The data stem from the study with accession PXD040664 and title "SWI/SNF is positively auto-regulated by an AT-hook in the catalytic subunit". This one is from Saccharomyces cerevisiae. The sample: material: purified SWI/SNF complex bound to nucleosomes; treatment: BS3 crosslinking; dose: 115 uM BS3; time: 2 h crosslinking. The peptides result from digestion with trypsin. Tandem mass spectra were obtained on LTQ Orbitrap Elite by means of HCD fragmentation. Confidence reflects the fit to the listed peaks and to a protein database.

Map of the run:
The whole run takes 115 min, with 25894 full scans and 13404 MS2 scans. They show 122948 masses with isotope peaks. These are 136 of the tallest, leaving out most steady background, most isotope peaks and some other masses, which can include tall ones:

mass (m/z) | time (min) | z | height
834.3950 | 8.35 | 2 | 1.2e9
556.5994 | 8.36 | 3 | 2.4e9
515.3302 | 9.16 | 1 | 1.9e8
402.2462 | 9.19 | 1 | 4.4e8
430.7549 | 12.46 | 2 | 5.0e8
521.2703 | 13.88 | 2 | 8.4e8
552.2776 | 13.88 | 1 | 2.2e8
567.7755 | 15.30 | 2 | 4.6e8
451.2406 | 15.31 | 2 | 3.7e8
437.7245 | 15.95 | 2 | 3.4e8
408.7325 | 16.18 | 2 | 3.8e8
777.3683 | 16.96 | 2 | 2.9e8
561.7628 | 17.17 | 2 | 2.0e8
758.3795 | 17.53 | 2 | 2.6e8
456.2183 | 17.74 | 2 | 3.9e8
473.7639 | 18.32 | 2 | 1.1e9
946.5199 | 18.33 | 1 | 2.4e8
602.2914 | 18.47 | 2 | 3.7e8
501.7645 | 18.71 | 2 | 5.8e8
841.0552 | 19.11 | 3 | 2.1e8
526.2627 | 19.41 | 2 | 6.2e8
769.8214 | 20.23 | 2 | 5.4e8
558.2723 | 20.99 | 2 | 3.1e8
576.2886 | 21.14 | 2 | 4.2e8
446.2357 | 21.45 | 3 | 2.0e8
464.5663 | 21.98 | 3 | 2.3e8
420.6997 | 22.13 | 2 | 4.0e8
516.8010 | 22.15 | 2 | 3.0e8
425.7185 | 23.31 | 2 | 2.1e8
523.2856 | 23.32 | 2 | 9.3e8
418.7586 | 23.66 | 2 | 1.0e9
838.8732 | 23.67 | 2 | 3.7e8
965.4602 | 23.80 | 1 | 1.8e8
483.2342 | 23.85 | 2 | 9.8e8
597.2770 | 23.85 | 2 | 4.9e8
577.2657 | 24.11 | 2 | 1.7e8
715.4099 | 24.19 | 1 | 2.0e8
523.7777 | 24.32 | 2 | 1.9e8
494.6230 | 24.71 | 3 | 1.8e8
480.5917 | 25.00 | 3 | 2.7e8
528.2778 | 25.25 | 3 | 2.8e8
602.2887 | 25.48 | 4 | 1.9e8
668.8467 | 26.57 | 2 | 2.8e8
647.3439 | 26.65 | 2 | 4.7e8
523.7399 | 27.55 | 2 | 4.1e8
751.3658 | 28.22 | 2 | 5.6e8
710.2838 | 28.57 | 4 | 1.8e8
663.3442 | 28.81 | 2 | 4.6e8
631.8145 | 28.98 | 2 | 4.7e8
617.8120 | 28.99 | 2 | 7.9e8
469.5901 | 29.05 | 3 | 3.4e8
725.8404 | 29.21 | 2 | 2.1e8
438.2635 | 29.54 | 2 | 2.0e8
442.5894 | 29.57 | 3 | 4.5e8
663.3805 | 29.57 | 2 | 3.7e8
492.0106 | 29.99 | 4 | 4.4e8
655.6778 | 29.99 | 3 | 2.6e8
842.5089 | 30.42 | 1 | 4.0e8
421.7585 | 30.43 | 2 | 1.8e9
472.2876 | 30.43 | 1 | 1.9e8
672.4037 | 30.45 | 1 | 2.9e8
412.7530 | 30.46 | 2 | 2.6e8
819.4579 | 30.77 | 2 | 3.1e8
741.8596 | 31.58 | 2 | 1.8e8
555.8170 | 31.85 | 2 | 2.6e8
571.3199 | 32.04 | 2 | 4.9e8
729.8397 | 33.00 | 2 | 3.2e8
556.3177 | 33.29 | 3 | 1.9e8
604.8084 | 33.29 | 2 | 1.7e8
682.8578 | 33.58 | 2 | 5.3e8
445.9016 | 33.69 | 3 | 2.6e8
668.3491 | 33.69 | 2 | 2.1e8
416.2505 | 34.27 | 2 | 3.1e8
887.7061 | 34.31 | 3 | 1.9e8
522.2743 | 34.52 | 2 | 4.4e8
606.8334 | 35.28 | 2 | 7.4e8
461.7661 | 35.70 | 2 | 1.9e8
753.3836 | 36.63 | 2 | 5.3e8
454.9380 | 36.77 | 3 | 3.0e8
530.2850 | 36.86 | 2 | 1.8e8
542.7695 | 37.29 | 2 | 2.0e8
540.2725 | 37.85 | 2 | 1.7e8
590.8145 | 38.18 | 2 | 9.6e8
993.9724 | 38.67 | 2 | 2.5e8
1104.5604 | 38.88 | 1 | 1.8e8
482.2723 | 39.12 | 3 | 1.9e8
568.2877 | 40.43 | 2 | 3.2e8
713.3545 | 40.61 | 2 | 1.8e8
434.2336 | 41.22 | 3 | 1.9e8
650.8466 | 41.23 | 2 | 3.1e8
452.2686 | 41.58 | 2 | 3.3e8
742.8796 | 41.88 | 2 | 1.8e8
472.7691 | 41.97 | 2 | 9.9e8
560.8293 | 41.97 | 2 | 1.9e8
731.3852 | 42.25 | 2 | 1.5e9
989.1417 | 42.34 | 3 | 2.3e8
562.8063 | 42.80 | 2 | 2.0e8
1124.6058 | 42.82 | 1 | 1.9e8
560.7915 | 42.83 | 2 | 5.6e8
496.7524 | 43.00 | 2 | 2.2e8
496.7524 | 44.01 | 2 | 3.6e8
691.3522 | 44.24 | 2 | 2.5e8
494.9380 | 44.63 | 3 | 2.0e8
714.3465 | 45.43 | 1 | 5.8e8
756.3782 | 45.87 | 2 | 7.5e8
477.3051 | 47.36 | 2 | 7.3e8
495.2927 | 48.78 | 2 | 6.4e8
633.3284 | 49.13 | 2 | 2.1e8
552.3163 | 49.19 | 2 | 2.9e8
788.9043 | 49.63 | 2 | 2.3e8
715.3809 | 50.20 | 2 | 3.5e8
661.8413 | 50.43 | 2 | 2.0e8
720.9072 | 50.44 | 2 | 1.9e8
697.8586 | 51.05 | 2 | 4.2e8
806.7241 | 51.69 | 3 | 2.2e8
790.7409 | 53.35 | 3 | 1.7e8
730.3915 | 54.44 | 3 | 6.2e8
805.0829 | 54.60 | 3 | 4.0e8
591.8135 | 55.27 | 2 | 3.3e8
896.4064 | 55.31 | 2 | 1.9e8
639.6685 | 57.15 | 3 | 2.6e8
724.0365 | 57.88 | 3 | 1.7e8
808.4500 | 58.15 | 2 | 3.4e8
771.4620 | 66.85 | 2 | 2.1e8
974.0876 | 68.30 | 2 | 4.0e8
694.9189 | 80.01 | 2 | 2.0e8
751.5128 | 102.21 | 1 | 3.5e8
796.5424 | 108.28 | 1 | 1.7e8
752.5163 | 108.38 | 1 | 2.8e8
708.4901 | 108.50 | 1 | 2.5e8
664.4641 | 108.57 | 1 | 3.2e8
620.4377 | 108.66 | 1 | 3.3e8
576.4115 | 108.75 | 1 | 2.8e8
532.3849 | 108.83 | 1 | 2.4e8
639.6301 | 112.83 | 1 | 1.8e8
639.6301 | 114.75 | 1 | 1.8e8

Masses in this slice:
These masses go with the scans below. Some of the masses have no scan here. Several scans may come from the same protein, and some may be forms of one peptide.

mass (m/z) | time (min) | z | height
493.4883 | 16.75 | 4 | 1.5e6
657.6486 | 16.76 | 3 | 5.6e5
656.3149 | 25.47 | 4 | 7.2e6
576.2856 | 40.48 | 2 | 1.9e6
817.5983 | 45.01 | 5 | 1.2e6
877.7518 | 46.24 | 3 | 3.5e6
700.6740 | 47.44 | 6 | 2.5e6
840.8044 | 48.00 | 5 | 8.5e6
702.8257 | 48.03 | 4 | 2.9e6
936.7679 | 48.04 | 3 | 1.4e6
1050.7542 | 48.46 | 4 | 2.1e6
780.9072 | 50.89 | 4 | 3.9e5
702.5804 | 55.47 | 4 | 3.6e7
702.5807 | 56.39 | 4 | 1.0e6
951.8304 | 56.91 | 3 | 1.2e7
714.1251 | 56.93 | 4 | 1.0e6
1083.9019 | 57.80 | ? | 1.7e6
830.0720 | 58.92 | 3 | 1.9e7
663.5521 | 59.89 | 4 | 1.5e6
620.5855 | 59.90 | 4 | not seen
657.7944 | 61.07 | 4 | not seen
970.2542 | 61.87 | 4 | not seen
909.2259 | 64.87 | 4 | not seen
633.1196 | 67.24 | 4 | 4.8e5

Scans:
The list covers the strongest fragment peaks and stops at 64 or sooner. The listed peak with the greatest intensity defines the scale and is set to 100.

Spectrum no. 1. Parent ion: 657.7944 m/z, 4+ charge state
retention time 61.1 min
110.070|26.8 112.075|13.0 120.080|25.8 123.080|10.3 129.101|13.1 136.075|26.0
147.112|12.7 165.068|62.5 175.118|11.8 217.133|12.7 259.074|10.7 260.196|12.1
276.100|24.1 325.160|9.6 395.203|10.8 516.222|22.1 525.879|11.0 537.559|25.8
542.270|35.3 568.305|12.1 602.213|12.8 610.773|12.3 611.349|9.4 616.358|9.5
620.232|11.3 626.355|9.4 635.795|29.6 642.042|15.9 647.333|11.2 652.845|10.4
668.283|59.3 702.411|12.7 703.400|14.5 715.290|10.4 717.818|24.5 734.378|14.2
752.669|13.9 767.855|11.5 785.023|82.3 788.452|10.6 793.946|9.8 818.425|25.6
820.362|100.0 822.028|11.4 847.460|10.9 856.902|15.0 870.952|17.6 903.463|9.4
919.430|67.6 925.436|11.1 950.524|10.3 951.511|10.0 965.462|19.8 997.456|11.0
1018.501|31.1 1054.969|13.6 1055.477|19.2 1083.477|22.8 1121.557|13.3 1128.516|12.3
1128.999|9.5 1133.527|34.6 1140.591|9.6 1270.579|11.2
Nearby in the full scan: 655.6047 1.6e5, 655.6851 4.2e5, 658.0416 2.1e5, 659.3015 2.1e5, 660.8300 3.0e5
Interpretation: M(+15.99)QPFDSGHDDLVHDVVYDFYGR (0.99)
Explained peaks: [(110.070, "Imm-H"), (120.080, "Imm-F"), (136.075, "Imm-Y"), (175.118, "y1"), (259.074, "b2-NH3"), (276.100, "b2"), (395.203, "y3"), (537.559, "b14^3"), (542.270, "y4"), (635.795, "y10^2"), (752.669, "y19^3"), (785.023, "y20^3"), (820.362, "y6"), (856.902, "y14^2"), (919.430, "y7"), (925.436, "y15^2"), (997.456, "y17^2"), (1018.501, "y8"), (1054.969, "y18^2"), (1055.477, "y18^2+i"), (1128.516, "y19^2"), (1133.527, "y9"), (1270.579, "y10")]

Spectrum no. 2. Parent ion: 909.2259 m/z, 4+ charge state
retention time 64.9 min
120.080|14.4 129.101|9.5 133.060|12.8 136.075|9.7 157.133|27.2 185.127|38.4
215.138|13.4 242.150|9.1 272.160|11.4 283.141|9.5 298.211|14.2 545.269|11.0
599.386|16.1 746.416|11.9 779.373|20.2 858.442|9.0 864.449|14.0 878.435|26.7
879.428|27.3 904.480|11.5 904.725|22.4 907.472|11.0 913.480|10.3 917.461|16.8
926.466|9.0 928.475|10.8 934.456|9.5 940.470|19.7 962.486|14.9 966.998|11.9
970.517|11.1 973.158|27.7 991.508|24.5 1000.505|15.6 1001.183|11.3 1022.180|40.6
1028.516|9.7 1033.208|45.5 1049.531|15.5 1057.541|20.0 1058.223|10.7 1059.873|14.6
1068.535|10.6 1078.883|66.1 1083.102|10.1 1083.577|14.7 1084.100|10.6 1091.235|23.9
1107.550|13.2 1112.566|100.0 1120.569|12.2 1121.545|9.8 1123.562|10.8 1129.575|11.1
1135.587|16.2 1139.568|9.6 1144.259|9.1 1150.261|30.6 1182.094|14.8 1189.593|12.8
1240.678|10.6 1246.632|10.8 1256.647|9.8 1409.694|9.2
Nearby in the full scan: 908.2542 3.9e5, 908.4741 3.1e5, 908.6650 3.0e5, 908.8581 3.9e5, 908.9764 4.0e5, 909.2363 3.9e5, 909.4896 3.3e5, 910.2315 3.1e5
Interpretation: not identified

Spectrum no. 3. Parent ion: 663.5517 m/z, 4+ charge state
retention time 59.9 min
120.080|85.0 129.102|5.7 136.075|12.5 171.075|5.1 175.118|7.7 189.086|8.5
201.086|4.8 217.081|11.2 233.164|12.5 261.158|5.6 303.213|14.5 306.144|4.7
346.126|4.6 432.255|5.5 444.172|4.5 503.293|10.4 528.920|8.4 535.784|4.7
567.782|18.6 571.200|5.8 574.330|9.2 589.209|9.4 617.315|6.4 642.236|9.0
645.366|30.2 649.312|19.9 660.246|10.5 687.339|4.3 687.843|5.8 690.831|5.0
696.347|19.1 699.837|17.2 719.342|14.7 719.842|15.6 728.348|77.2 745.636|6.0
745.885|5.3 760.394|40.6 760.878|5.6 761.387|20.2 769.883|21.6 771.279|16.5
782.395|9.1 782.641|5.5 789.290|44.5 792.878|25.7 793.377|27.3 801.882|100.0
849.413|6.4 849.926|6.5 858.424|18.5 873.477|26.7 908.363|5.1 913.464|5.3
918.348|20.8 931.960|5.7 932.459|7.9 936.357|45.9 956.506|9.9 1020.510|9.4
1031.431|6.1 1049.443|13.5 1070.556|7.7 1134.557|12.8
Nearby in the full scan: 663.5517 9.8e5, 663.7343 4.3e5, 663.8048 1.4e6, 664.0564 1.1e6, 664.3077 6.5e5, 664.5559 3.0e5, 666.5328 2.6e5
Interpretation: TDEGGEAEFIFGTYNM(+15.99)IDAAAEKR (0.99)
Explained peaks: [(120.080, "Imm-F"), (136.075, "Imm-Y"), (175.118, "y1"), (189.086, "a2"), (201.086, "internal EA"), (217.081, "b2"), (233.164, "internal FI-CO"), (261.158, "internal FI"), (303.213, "y2"), (306.144, "internal FGT"), (346.126, "b3"), (432.255, "y3"), (503.293, "y4"), (535.784, "y10-CH4SO^2"), (567.782, "y10^2"), (571.200, "b6-H2O"), (574.330, "y5"), (589.209, "b6"), (617.315, "y11-CH4SO^2"), (642.236, "b7-H2O"), (645.366, "y6"), (649.312, "y11^2"), (660.246, "b7"), (690.831, "y12-H2O^2"), (696.347, "y13-CH4SO^2"), (699.837, "y12^2"), (719.342, "y13-H2O^2"), (719.842, "y13-H2O^2+i"), (728.348, "y13^2"), (760.394, "y7"), (769.883, "y14-CH4SO^2"), (771.279, "b8-H2O"), (789.290, "b8"), (792.878, "y14-H2O^2"), (793.377, "y14-H2O^2+i"), (801.882, "y14^2"), (849.413, "y15-H2O^2"), (858.424, "y15^2"), (873.477, "y8"), (908.363, "a9"), (918.348, "b9-H2O"), (931.960, "y16^2"), (932.459, "y16^2+i"), (936.357, "b9"), (1020.510, "y9"), (1031.431, "b10-H2O"), (1049.443, "b10"), (1070.556, "y10-CH4SO"), (1134.557, "y10")]

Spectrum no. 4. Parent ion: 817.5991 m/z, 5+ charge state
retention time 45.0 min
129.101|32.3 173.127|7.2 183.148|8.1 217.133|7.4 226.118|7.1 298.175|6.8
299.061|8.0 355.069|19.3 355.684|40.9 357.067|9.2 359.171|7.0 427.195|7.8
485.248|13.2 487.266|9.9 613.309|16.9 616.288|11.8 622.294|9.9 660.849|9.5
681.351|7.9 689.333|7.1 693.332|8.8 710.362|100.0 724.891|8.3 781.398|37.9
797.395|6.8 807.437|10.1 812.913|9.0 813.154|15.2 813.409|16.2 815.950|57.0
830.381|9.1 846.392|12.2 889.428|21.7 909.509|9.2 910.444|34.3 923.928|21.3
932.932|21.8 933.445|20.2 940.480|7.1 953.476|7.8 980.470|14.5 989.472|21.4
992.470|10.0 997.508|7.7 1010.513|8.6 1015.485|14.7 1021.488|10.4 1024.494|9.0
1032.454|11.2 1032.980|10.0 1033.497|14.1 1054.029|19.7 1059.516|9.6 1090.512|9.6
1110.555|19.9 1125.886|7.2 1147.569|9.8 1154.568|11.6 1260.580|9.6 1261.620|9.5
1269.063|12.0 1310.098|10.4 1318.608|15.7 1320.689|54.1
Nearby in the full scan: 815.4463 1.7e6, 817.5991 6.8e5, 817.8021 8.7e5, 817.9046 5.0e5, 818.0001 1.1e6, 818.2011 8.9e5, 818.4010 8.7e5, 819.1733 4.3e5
Interpretation: PFNKPNIETGENHNGQSISNENDVKPISIEAPQFYR (0.90)
Explained peaks: [(217.133, "a2"), (226.118, "internal PQ"), (298.175, "internal PIS"), (355.684, "y5^2"), (359.171, "b3"), (485.248, "y3"), (487.266, "b4"), (613.309, "y4"), (622.294, "b17^3"), (660.849, "y11^2"), (693.332, "y5-NH3"), (710.362, "y5"), (724.891, "y12^2"), (781.398, "y6"), (846.392, "b23^3"), (889.428, "b16^2"), (910.444, "y7"), (923.928, "b17-H2O^2"), (932.932, "b17^2"), (940.480, "b8"), (953.476, "y16^2"), (980.470, "b18-H2O^2"), (989.472, "b18^2"), (1010.513, "y17^2"), (1024.494, "b9-NH3"), (1032.980, "b19^2"), (1054.029, "y18^2"), (1110.555, "y9"), (1269.063, "b23^2"), (1310.098, "b24-NH3^2"), (1318.608, "b24^2"), (1320.689, "y11")]

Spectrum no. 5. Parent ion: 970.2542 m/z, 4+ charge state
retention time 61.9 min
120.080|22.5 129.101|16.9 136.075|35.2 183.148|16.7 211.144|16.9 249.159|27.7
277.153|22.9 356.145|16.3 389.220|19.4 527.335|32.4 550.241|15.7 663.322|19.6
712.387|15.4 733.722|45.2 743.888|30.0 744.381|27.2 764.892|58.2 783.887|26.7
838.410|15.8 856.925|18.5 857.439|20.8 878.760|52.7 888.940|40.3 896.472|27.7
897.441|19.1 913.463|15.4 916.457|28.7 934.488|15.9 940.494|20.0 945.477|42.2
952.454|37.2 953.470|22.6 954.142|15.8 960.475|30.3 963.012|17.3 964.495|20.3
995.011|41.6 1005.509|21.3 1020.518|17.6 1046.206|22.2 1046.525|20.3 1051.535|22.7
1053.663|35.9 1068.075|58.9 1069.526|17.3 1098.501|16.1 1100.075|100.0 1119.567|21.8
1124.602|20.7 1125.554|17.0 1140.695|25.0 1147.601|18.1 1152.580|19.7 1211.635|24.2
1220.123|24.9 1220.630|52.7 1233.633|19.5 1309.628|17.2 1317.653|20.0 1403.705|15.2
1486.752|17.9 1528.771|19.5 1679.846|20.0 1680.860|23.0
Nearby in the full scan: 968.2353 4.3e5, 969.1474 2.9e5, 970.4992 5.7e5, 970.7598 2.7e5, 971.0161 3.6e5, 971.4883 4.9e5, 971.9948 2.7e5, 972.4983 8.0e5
Interpretation: YLYDTQLKVSPEELPLVITM(+15.99)PATNGKPDM(+15.99)AILER (0.90)
Explained peaks: [(136.075, "Imm-Y"), (249.159, "a2"), (277.153, "b2"), (356.145, "internal PEE"), (733.722, "y20^3"), (764.892, "y14^2"), (783.887, "b13^2"), (838.410, "y15^2"), (857.439, "y23^3"), (888.940, "b15^2"), (897.441, "b7"), (945.477, "y17^2"), (960.475, "y8"), (963.012, "y18-CH4SO^2"), (995.011, "y18^2"), (1051.535, "y19^2"), (1068.075, "y20-CH4SO^2"), (1100.075, "y20^2"), (1124.602, "b9"), (1147.601, "y21-H2O^2"), (1211.635, "b10"), (1528.771, "y14"), (1679.846, "b14"), (1680.860, "b14+i")]

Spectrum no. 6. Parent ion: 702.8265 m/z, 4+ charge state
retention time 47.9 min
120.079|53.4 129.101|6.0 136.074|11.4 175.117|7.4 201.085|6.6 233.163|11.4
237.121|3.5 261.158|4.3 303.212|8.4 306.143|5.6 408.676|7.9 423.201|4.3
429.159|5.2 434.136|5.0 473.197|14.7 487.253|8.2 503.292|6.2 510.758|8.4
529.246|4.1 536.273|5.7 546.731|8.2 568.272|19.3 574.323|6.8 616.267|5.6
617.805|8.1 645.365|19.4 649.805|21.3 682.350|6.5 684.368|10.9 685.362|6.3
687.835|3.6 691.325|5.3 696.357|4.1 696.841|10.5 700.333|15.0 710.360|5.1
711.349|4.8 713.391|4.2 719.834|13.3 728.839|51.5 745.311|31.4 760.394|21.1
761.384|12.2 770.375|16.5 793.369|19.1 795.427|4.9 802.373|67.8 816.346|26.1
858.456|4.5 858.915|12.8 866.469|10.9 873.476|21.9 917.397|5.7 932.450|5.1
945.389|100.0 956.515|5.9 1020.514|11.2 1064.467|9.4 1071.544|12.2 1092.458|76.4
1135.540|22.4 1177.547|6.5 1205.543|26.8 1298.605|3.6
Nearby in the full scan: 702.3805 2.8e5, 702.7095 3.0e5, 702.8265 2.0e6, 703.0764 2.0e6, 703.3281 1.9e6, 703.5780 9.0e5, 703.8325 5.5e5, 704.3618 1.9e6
Relative to scan 3, this peptide measures about 157.10 Da heavier. The peaks in common include scan 3's y1, y2, y4, y5, y6, y7, y8 and y9.
Interpretation: RTDEGGEAEFIFGTYN(+0.98)M(+15.99)IDAAAEKR (0.99)
Explained peaks: [(120.079, "Imm-F"), (136.074, "Imm-Y"), (175.117, "y1"), (201.085, "internal EA"), (233.163, "internal FI-CO"), (261.158, "internal FI"), (303.212, "y2"), (306.143, "internal FGT"), (408.676, "b8^2"), (473.197, "b9^2"), (503.292, "y4"), (510.758, "y9^2"), (536.273, "y10-CH4SO^2"), (546.731, "b10^2"), (568.272, "y10^2"), (574.323, "y5"), (616.267, "b6"), (617.805, "y11-CH4SO^2"), (645.365, "y6"), (649.805, "y11^2"), (691.325, "y12-H2O^2"), (696.841, "y13-CH4SO^2"), (700.333, "y12^2"), (719.834, "y13-H2O^2"), (728.839, "y13^2"), (745.311, "b7"), (760.394, "y7"), (770.375, "y14-CH4SO^2"), (793.369, "y14-H2O^2"), (802.373, "y14^2"), (816.346, "b8"), (858.915, "y15^2"), (873.476, "y8"), (917.397, "a9"), (932.450, "y16^2"), (945.389, "b9"), (956.515, "y9-CH4SO"), (1020.514, "y9"), (1064.467, "a10"), (1071.544, "y10-CH4SO"), (1092.458, "b10"), (1135.540, "y10"), (1177.547, "a11"), (1205.543, "b11"), (1298.605, "y11")]

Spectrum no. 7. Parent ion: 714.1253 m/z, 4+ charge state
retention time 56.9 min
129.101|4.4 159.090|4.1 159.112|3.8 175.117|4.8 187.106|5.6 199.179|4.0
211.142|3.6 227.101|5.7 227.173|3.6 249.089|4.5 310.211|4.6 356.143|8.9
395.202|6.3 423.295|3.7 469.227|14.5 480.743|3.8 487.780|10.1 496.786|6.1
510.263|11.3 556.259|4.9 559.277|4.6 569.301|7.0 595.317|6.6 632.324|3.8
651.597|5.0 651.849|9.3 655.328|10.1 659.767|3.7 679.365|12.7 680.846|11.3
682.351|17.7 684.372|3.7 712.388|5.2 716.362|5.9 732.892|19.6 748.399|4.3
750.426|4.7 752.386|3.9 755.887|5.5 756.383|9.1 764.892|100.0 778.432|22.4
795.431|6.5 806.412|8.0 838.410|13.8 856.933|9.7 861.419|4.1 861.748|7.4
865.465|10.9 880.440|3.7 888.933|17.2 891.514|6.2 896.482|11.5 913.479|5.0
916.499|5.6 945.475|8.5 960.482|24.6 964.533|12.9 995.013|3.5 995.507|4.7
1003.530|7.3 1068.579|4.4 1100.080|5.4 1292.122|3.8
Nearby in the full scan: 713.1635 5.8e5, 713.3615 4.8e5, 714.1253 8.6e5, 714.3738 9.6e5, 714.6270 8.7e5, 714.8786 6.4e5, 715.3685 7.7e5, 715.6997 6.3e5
Against scan 5, the neutral mass is about 1024.52 Da lighter. The peaks in common include scan 5's y8, y14^2, y15^2, y17^2, y18^2 and y20^2. Shifted by that mass: that scan's b14 to 655.328 (b6 here).
Interpretation: VSPEELPLVITM(+15.99)PATNGKPDM(+15.99)AILER (0.99)
Explained peaks: [(159.112, "a2"), (175.117, "y1"), (187.106, "b2"), (199.179, "internal IL-CO"), (211.142, "internal LP"), (227.101, "internal PE"), (227.173, "internal IL"), (249.089, "internal TM(+15.99)"), (310.211, "internal PLV"), (356.143, "internal PEE"), (423.295, "internal LPLV"), (469.227, "internal PEEL"), (480.743, "y8^2"), (510.263, "y14^3"), (559.277, "y15^3"), (569.301, "internal PATNGK"), (655.328, "b6"), (679.365, "internal PEELPL"), (680.846, "y12^2"), (716.362, "y13^2"), (732.892, "y14-CH4SO^2"), (748.399, "y6"), (752.386, "b7"), (755.887, "y14-H2O^2"), (756.383, "y14-NH3^2"), (764.892, "y14^2"), (806.412, "y15-CH4SO^2"), (838.410, "y15^2"), (856.933, "y16-CH4SO^2"), (865.465, "b8"), (888.933, "y16^2"), (896.482, "y8-CH4SO"), (913.479, "y17-CH4SO^2"), (945.475, "y17^2"), (960.482, "y8"), (964.533, "b9"), (995.013, "y18^2"), (995.507, "y18^2+i"), (1100.080, "y20^2")]

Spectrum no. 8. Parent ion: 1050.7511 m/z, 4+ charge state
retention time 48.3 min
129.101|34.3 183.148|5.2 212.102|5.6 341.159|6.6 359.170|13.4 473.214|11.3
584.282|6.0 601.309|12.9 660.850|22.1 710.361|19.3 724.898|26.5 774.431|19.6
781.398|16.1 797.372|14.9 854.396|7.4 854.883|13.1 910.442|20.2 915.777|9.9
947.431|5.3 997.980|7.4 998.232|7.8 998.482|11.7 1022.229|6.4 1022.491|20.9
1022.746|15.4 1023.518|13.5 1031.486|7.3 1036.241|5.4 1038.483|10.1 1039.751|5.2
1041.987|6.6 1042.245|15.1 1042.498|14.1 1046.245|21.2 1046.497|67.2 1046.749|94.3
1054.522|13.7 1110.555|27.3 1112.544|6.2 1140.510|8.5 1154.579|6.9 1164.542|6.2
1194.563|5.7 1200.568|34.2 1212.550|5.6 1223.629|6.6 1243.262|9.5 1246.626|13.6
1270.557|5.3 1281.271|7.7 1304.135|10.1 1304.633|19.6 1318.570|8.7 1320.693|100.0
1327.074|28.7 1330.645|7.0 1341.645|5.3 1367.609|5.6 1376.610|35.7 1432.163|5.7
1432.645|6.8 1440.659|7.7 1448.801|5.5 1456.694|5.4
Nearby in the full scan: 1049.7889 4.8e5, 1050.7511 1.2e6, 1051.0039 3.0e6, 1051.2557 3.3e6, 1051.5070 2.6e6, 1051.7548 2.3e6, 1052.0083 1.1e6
Relative to scan 4, this peptide measures about 116.02 Da heavier. Shared peaks include that scan's y5, y6, y7, y9, y11, y11^2 and y12^2. Shifted by that mass, divided by the ion's charge: scan 4's b16^2 to 947.431 (b17^2 here), b23^2 to 1327.074 (b24^2 here), b24^2 to 1376.610 (b25^2 here).
Interpretation: NPFNKPNIETGEN(+0.98)HN(+0.98)GQSISNENDVKPISIEAPQFYR (0.75); else NPFNKPN(+0.98)IETGENHN(+0.98)GQSISNENDVKPISIEAPQFYR (0.05)
The fragments leave the site open.
Explained peaks, taking the likeliest candidate: [(212.102, "b2"), (341.159, "b3-H2O"), (359.170, "b3"), (473.214, "b4"), (584.282, "b5-NH3"), (601.309, "b5"), (660.850, "y11^2"), (710.361, "y5"), (724.898, "y12^2"), (774.431, "y13^2"), (781.398, "y6"), (797.372, "b14^2"), (854.883, "b15^2"), (910.442, "y7"), (947.431, "b17^2"), (997.980, "y35^4"), (998.232, "y35^4+i"), (998.482, "y35^4+2i"), (1023.518, "y8"), (1038.483, "b19-H2O^2"), (1046.245, "parent-H2O^4"), (1046.497, "parent-NH3^4"), (1046.749, "parent-NH3^4+i"), (1054.522, "b9"), (1110.555, "y9"), (1200.568, "y32^3"), (1212.550, "b22^2"), (1223.629, "y10"), (1243.262, "y33^3"), (1246.626, "y22^2"), (1281.271, "y34^3"), (1304.135, "y23^2"), (1304.633, "y23^2+i"), (1318.570, "b24-NH3^2"), (1320.693, "y11"), (1327.074, "b24^2"), (1341.645, "b12"), (1367.609, "b25-H2O^2"), (1376.610, "b25^2"), (1432.163, "b26-NH3^2"), (1440.659, "b26^2"), (1448.801, "y12")]

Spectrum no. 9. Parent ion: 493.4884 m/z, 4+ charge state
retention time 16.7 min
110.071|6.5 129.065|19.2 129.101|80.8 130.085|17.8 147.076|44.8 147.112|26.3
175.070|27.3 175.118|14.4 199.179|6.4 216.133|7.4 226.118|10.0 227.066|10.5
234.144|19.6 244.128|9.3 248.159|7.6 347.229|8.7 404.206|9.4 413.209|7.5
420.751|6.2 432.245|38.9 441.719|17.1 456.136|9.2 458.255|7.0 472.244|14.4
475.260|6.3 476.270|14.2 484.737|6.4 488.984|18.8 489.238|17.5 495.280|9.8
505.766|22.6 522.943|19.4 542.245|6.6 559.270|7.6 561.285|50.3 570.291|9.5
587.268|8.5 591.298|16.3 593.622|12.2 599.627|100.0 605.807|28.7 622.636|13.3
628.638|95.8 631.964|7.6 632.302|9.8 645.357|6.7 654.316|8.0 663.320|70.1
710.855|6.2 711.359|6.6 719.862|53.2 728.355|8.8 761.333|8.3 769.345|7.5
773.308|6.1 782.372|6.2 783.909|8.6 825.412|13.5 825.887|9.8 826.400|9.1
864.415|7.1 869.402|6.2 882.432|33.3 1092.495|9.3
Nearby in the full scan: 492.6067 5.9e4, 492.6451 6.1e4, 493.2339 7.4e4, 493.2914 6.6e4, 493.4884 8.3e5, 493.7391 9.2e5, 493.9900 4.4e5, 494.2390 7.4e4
Interpretation: SSDDKIDAEKGPHDELSK (0.99)
Explained peaks: [(110.071, "Imm-H"), (129.101, "y1-H2O"), (130.085, "y1-NH3"), (147.076, "a2"), (147.112, "y1"), (175.070, "b2"), (216.133, "y2-H2O"), (234.144, "y2"), (244.128, "internal DK"), (347.229, "y3"), (404.206, "y11^3"), (413.209, "y7^2"), (441.719, "y8^2"), (472.244, "internal DDKI"), (476.270, "y4"), (488.984, "parent-H2O^4"), (489.238, "parent-H2O^4+i"), (505.766, "y9^2"), (522.943, "y14^3"), (542.245, "b15^3"), (561.285, "y15^3"), (570.291, "y10^2"), (591.298, "y5"), (599.627, "y16^3"), (605.807, "y11^2"), (628.638, "y17^3"), (654.316, "y12-H2O^2"), (663.320, "y12^2"), (710.855, "y13-H2O^2"), (711.359, "y13-H2O^2+i"), (719.862, "y13^2"), (728.355, "y6"), (761.333, "b7"), (783.909, "y14^2"), (825.412, "y7"), (864.415, "y8-H2O"), (869.402, "b16^2"), (882.432, "y8")]

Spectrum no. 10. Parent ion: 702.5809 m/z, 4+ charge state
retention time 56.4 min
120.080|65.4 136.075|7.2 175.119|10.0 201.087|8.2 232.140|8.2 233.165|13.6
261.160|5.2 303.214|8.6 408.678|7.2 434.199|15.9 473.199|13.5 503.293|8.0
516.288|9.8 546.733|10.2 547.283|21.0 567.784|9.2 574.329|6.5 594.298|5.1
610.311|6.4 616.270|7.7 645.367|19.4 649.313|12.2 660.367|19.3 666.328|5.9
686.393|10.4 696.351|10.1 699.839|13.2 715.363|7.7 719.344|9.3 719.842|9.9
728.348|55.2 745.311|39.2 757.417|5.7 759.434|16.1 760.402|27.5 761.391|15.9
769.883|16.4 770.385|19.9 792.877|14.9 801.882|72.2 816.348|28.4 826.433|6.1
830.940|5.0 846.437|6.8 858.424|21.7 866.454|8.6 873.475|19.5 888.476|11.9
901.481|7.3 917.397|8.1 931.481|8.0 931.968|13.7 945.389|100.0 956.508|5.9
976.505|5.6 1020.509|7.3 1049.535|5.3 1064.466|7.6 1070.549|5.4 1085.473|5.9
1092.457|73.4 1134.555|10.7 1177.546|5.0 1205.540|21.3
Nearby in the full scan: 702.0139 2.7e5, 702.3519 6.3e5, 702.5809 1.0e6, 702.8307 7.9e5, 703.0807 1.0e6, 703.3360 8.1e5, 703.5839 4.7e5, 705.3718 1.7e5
Against scan 6, this peptide measures about 0.98 Da lighter. Recurring here: that scan's y1, y2, y4, y5, y6, y7, y8 and y9. Shifted by that mass, divided by the ion's charge: that scan's y10 to 1134.555, y10^2 to 567.784, y11^2 to 649.313, y12^2 to 699.839, y13^2 to 728.348.
Interpretation: RTDEGGEAEFIFGTYNM(+15.99)IDAAAEKR (0.99)
Explained peaks: [(120.080, "Imm-F"), (136.075, "Imm-Y"), (175.119, "y1"), (201.087, "internal EA"), (233.165, "internal FI-CO"), (261.160, "internal FI"), (303.214, "y2"), (408.678, "b8^2"), (473.199, "b9^2"), (503.293, "y4"), (546.733, "b10^2"), (567.784, "y10^2"), (574.329, "y5"), (616.270, "b6"), (645.367, "y6"), (649.313, "y11^2"), (696.351, "y13-CH4SO^2"), (699.839, "y12^2"), (719.344, "y13-H2O^2"), (719.842, "y13-NH3^2"), (728.348, "y13^2"), (745.311, "b7"), (760.402, "y7"), (769.883, "y14-CH4SO^2"), (770.385, "y14-CH4SO^2+i"), (792.877, "y14-H2O^2"), (801.882, "y14^2"), (816.348, "b8"), (858.424, "y15^2"), (873.475, "y8"), (917.397, "a9"), (931.968, "y16^2"), (945.389, "b9"), (1020.509, "y9"), (1064.466, "a10"), (1092.457, "b10"), (1134.555, "y10"), (1177.546, "a11"), (1205.540, "b11")]

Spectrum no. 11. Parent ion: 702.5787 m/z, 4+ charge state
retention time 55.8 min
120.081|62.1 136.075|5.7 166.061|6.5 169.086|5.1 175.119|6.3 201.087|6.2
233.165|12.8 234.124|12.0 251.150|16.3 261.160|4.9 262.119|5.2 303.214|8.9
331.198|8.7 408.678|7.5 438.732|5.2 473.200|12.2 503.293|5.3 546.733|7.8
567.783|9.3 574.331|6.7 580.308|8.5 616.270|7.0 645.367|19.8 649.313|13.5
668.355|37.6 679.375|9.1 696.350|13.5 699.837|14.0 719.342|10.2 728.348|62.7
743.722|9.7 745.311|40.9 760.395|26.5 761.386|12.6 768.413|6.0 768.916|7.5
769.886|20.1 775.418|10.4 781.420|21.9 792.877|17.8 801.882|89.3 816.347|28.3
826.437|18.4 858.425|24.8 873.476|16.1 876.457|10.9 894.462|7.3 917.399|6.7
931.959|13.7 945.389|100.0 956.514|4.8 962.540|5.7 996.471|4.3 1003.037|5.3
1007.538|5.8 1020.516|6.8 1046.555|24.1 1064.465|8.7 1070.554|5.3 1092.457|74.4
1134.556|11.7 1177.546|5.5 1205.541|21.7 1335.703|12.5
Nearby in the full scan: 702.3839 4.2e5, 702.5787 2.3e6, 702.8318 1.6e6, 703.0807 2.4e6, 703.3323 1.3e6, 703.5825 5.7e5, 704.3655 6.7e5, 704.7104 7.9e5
The same precursor as scan 10. The peaks in common include scan 10's y10, y10^2, y11^2, y12^2, y13^2, y14^2, y15^2 and y16^2.
Interpretation: RTDEGGEAEFIFGTYNM(+15.99)IDAAAEKR (0.99)
Explained peaks: [(120.081, "Imm-F"), (136.075, "Imm-Y"), (175.119, "y1"), (201.087, "internal EA"), (233.165, "internal FI-CO"), (261.160, "internal FI"), (303.214, "y2"), (408.678, "b8^2"), (473.200, "b9^2"), (503.293, "y4"), (546.733, "b10^2"), (567.783, "y10^2"), (574.331, "y5"), (616.270, "b6"), (645.367, "y6"), (649.313, "y11^2"), (696.350, "y13-CH4SO^2"), (699.837, "y12^2"), (719.342, "y13-H2O^2"), (728.348, "y13^2"), (745.311, "b7"), (760.395, "y7"), (769.886, "y14-CH4SO^2"), (792.877, "y14-H2O^2"), (801.882, "y14^2"), (816.347, "b8"), (858.425, "y15^2"), (873.476, "y8"), (917.399, "a9"), (931.959, "y16^2"), (945.389, "b9"), (956.514, "y9-CH4SO"), (996.471, "y17^2"), (1020.516, "y9"), (1064.465, "a10"), (1070.554, "y10-CH4SO"), (1092.457, "b10"), (1134.556, "y10"), (1177.546, "a11"), (1205.541, "b11")]

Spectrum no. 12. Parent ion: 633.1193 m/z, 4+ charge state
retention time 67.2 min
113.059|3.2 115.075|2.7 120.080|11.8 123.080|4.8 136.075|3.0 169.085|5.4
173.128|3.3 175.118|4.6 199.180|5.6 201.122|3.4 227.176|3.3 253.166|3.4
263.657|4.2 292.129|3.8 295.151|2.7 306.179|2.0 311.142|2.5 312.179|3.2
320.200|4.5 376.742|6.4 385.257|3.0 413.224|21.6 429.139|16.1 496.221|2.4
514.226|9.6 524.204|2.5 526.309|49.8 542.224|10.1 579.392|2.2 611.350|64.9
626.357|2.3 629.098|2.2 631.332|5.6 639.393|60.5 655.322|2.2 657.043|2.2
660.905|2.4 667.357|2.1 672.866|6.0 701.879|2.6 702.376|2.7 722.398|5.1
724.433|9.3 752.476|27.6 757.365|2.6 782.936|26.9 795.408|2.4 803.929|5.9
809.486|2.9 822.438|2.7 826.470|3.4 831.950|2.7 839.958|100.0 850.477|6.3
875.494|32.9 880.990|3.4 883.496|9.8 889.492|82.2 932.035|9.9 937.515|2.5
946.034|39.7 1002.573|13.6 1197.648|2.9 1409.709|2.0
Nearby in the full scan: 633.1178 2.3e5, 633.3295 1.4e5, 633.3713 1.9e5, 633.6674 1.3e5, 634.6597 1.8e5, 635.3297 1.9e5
Interpretation: LRPVITELERIEDNVLIITHR (0.99)
Explained peaks: [(175.118, "y1"), (199.180, "internal LI-CO"), (227.176, "internal LI"), (253.166, "b2-NH3"), (263.657, "y4^2"), (295.151, "y2-NH3"), (312.179, "y2"), (320.200, "y5^2"), (376.742, "y6^2"), (413.224, "y3"), (526.309, "y4"), (579.392, "b5"), (639.393, "y5"), (660.905, "b11^2"), (752.476, "y6"), (782.936, "b13^2"), (809.486, "b7"), (839.958, "b14^2"), (889.492, "b15^2"), (937.515, "b16-NH3^2"), (946.034, "b16^2"), (1002.573, "b17^2")]

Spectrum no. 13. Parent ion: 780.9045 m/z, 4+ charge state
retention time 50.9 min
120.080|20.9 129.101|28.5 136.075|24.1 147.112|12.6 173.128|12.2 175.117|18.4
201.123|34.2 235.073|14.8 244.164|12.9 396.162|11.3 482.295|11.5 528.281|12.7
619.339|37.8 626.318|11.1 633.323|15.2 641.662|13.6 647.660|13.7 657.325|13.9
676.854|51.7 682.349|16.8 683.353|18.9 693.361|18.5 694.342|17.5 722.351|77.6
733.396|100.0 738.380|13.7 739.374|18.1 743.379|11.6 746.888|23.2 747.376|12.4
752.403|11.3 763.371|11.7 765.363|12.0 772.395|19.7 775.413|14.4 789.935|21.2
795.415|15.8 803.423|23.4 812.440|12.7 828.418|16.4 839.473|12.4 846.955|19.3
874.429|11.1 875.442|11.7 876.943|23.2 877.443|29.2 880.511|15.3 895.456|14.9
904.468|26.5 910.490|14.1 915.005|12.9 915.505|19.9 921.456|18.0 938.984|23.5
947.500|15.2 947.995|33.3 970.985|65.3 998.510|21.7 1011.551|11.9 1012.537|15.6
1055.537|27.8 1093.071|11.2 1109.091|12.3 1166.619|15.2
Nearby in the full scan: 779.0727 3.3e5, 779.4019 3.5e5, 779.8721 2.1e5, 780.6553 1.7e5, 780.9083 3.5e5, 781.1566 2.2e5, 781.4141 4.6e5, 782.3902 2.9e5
Interpretation: IPLSAPLM(+15.99)ATNTSN(+0.98)NILDGGGTSISIHRPR (0.80); else IPLSAPLM(+15.99)ATNTSNN(+0.98)ILDGGGTSISIHRPR (0.05)
The fragments leave the site open.
Explained peaks, taking the likeliest candidate: [(175.117, "y1"), (482.295, "b5"), (619.339, "y12^2"), (676.854, "y13^2"), (733.396, "y14^2"), (789.935, "y15^2"), (839.473, "b8"), (846.955, "y16^2"), (895.456, "y17-H2O^2"), (904.468, "y17^2"), (910.490, "b9"), (938.984, "y18-H2O^2"), (947.995, "y18^2"), (998.510, "y19^2"), (1011.551, "b10"), (1055.537, "y20^2")]

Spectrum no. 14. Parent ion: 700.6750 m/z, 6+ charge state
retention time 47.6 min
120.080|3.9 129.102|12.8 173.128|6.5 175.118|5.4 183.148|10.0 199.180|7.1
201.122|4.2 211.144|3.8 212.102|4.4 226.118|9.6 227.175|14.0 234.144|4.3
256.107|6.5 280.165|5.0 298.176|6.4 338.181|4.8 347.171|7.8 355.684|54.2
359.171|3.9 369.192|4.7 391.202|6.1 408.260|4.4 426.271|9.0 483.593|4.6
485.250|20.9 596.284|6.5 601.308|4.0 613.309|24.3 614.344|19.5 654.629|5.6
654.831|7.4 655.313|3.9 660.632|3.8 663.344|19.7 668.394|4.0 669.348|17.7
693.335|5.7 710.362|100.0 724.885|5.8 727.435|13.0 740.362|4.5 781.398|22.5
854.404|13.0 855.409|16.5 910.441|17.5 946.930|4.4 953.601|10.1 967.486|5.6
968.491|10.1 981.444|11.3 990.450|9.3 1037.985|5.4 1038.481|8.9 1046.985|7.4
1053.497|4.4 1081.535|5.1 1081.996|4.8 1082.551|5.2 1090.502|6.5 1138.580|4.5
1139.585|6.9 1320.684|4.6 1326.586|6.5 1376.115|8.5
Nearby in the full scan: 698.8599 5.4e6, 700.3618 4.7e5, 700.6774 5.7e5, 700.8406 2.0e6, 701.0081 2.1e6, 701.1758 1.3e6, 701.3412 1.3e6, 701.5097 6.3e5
Compared with scan 4, the neutral mass is about 115.05 Da heavier. The peaks in common include that scan's y3, y4, y5, y5^2, y6, y7 and y11. Shifted by that mass, divided by the ion's charge: scan 4's b16^2 to 946.930 (b17^2 here), b17^2 to 990.450 (b18^2 here), b17^3 to 660.632 (b18^3 here), b18^2 to 1046.985 (b19^2 here), b19^2 to 1090.502 (b20^2 here).
Interpretation: NPFNKPNIETGENHN(+0.98)GQSISNENDVKPISIEAPQFYR (0.65); else NPFNKPN(+0.98)IETGENHNGQSISNENDVKPISIEAPQFYR (0.15); else NPFNKPNIETGEN(+0.98)HNGQSISNENDVKPISIEAPQFYR (0.10)
The fragments leave the site open.
Explained peaks, taking the likeliest candidate: [(120.080, "Imm-F"), (173.128, "internal SI-CO"), (175.118, "y1"), (183.148, "internal PI-CO"), (201.122, "internal SI"), (211.144, "internal PI"), (212.102, "b2"), (226.118, "internal PQ"), (280.165, "internal PIS-H2O"), (298.176, "internal PIS"), (338.181, "y2"), (347.171, "y5-NH3^2"), (355.684, "y5^2"), (359.171, "b3"), (391.202, "y6^2"), (426.271, "internal KPIS"), (485.250, "y3"), (596.284, "y4-NH3"), (601.308, "b5"), (613.309, "y4"), (660.632, "b18^3"), (693.335, "y5-NH3"), (710.362, "y5"), (781.398, "y6"), (910.441, "y7"), (946.930, "b17^2"), (981.444, "b18-H2O^2"), (990.450, "b18^2"), (1037.985, "b19-H2O^2"), (1038.481, "b19-NH3^2"), (1046.985, "b19^2"), (1081.996, "b20-NH3^2"), (1090.502, "b20^2"), (1320.684, "y11"), (1326.586, "b24^2"), (1376.115, "b25^2")]

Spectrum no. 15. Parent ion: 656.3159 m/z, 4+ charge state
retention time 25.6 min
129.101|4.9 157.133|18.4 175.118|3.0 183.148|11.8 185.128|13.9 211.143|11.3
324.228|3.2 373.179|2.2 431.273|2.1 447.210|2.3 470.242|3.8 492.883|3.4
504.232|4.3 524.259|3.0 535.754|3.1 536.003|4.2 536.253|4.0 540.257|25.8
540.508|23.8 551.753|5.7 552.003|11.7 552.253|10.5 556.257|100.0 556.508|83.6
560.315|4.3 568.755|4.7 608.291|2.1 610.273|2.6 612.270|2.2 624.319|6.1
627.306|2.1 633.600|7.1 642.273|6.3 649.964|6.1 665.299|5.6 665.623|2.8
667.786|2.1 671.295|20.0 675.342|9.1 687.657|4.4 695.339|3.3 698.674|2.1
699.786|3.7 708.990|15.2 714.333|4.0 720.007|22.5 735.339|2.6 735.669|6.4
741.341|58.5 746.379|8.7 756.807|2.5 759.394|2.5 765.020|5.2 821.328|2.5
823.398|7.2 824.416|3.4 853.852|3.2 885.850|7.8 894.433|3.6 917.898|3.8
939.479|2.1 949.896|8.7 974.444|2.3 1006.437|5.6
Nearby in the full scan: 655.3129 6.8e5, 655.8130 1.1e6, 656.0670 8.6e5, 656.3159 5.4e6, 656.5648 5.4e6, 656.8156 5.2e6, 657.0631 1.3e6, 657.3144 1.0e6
Interpretation: M(+15.99)NQNLKNTSWADRIGSDDQERK (0.20); else M(+15.99)NQNIKNTSWADRIGSDDQERK (0.20)
Leucine and isoleucine cannot be told apart here.
Explained peaks, taking the likeliest candidate: [(129.101, "y1-H2O"), (524.259, "y9^2"), (560.315, "y4"), (608.291, "b10-H2O^2"), (649.964, "b17^3"), (675.342, "y5"), (695.339, "y12^2"), (974.444, "b17^2")]

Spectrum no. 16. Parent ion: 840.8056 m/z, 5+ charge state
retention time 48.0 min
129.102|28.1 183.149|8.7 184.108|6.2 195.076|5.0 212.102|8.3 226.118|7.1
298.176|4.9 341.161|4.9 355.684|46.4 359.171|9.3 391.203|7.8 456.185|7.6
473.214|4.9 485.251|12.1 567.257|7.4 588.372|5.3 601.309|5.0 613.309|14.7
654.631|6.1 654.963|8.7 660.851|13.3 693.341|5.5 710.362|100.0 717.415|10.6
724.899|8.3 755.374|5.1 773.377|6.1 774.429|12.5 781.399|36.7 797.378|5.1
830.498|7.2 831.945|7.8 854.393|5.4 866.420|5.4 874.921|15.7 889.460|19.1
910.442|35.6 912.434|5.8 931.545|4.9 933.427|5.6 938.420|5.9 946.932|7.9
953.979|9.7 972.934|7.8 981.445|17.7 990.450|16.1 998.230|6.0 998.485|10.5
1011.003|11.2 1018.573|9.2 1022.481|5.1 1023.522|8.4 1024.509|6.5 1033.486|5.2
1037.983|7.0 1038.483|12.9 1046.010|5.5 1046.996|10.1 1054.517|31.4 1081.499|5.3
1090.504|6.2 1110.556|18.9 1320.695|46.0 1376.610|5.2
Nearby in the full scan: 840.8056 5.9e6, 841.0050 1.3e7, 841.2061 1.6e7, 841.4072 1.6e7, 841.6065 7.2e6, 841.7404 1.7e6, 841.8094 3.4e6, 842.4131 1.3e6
Compared with scan 4, the neutral mass is about 116.03 Da heavier. Shared peaks include that scan's y5, y5^2, y6, y7, y9, y11, y11^2 and y12^2. Shifted by that mass, divided by the ion's charge: scan 4's b24^2 to 1376.610 (b25^2 here).
Interpretation: NPFNKPN(+0.98)IETGENHNGQSISNEN(+0.98)DVKPISIEAPQFYR (0.55); else NPFNKPNIETGENHN(+0.98)GQSISNEN(+0.98)DVKPISIEAPQFYR (0.30); else NPFNKPNIETGEN(+0.98)HNGQSISNEN(+0.98)DVKPISIEAPQFYR (0.10)
The fragments leave the site open.
Explained peaks, taking the likeliest candidate: [(184.108, "a2"), (195.076, "b2-NH3"), (212.102, "b2"), (226.118, "internal PQ"), (298.176, "internal PIS"), (341.161, "b3-H2O"), (355.684, "y5^2"), (359.171, "b3"), (391.203, "y6^2"), (456.185, "b4-NH3"), (473.214, "b4"), (485.251, "y3"), (601.309, "b5"), (613.309, "y4"), (660.851, "y11^2"), (693.341, "y5-NH3"), (710.362, "y5"), (724.899, "y12^2"), (774.429, "y13^2"), (781.399, "y6"), (831.945, "y14^2"), (854.393, "b15^2"), (889.460, "y15^2"), (910.442, "y7"), (938.420, "b17-NH3^2"), (946.932, "b17^2"), (953.979, "y16^2"), (981.445, "b18-H2O^2"), (990.450, "b18^2"), (1011.003, "y17^2"), (1023.522, "y8"), (1037.983, "b19-H2O^2"), (1038.483, "b9-NH3"), (1046.010, "y18-NH3^2"), (1046.996, "b19^2"), (1054.517, "y18^2"), (1081.499, "b20-H2O^2"), (1090.504, "b20^2"), (1110.556, "y9"), (1320.695, "y11"), (1376.610, "b25^2")]

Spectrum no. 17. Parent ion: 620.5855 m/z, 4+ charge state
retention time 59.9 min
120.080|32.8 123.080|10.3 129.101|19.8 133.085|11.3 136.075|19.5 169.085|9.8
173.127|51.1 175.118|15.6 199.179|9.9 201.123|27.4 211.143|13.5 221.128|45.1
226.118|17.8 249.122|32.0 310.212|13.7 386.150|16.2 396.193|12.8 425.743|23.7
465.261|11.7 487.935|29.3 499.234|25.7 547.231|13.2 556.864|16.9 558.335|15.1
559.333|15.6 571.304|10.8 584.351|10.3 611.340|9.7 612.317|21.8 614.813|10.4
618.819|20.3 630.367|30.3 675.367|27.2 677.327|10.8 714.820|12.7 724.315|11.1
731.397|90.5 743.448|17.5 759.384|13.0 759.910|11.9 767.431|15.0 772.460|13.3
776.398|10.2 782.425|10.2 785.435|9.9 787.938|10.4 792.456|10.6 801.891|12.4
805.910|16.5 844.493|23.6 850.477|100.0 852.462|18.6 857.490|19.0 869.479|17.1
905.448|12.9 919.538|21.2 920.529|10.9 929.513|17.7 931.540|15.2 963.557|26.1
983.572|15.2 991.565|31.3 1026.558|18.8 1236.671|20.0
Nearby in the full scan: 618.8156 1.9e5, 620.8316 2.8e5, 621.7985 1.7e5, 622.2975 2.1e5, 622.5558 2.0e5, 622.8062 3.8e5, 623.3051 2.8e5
Interpretation: TVAGFSNVELPQC(+57.02)IIPSSYIKR (0.90)
Explained peaks: [(120.080, "Imm-F"), (136.075, "Imm-Y"), (173.127, "a2"), (175.118, "y1"), (201.123, "b2"), (386.150, "internal PQC(+57.02)"), (425.743, "y7^2"), (487.935, "y12^3"), (499.234, "internal LPQC(+57.02)"), (612.317, "internal PQC(+57.02)II"), (677.327, "b7"), (731.397, "y12^2"), (776.398, "b8"), (787.938, "y13^2"), (850.477, "y7"), (852.462, "y14^2"), (905.448, "b9"), (963.557, "y8"), (1236.671, "y10")]

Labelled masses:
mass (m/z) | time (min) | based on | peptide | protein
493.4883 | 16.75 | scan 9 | SSDDKIDAEKGPHDELSK | PFK26
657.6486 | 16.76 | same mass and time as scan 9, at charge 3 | SSDDKIDAEKGPHDELSK | PFK26
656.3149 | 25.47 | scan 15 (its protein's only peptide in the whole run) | M(+15.99)NQNLKNTSWADRIGSDDQERK (only a guess) | DSF2, if the peptide is right (rests on one peptide)
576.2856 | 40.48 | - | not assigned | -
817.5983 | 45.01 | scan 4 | PFNKPNIETGENHNGQSISNENDVKPISIEAPQFYR | SWI3
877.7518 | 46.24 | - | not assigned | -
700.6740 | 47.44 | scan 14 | NPFNKPNIETGENHN(+0.98)GQSISNENDVKPISIEAPQFYR (site uncertain) | SWI3
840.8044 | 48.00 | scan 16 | NPFNKPN(+0.98)IETGENHNGQSISNEN(+0.98)DVKPISIEAPQFYR (site uncertain) | SWI3
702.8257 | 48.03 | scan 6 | RTDEGGEAEFIFGTYN(+0.98)M(+15.99)IDAAAEKR | ARP7
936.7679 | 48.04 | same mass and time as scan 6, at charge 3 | RTDEGGEAEFIFGTYN(+0.98)M(+15.99)IDAAAEKR | ARP7
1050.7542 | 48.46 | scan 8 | NPFNKPNIETGEN(+0.98)HN(+0.98)GQSISNENDVKPISIEAPQFYR (site uncertain) | SWI3
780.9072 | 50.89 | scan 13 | IPLSAPLM(+15.99)ATNTSN(+0.98)NILDGGGTSISIHRPR (site uncertain) | PFK26
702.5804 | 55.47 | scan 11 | RTDEGGEAEFIFGTYNM(+15.99)IDAAAEKR | ARP7
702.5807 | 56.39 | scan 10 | RTDEGGEAEFIFGTYNM(+15.99)IDAAAEKR | ARP7
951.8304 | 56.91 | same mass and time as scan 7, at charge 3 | VSPEELPLVITM(+15.99)PATNGKPDM(+15.99)AILER | ARP7
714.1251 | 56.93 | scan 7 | VSPEELPLVITM(+15.99)PATNGKPDM(+15.99)AILER | ARP7
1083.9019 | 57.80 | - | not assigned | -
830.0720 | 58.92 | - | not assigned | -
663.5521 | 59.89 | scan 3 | TDEGGEAEFIFGTYNM(+15.99)IDAAAEKR | ARP7
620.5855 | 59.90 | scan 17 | TVAGFSNVELPQC(+57.02)IIPSSYIKR | ARP7
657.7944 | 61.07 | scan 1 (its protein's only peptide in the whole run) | M(+15.99)QPFDSGHDDLVHDVVYDFYGR | SEH1 (rests on one peptide)
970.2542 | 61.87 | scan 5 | YLYDTQLKVSPEELPLVITM(+15.99)PATNGKPDM(+15.99)AILER | ARP7
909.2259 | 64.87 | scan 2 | not assigned | -
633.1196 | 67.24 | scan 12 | LRPVITELERIEDNVLIITHR | PFK26

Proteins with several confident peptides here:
- Scans 3, 5, 6, 7, 10, 11 and 17: 5 peptides of Actin-related protein 7 (ARP7, Q12406). These scans cover residues 17-62 and 89-122 of its 477 residues.
- Scans 4, 8, 14 and 16: 2 peptides of SWI/SNF complex subunit SWI3 (SWI3, P32591). These scans cover residues 785-821 of its 825 residues.
- Scans 9, 12 and 13: 3 peptides of 6-phosphofructo-2-kinase 1 (PFK26, P40433). These scans cover residues 42-59, 546-566 and 714-743 of its 827 residues.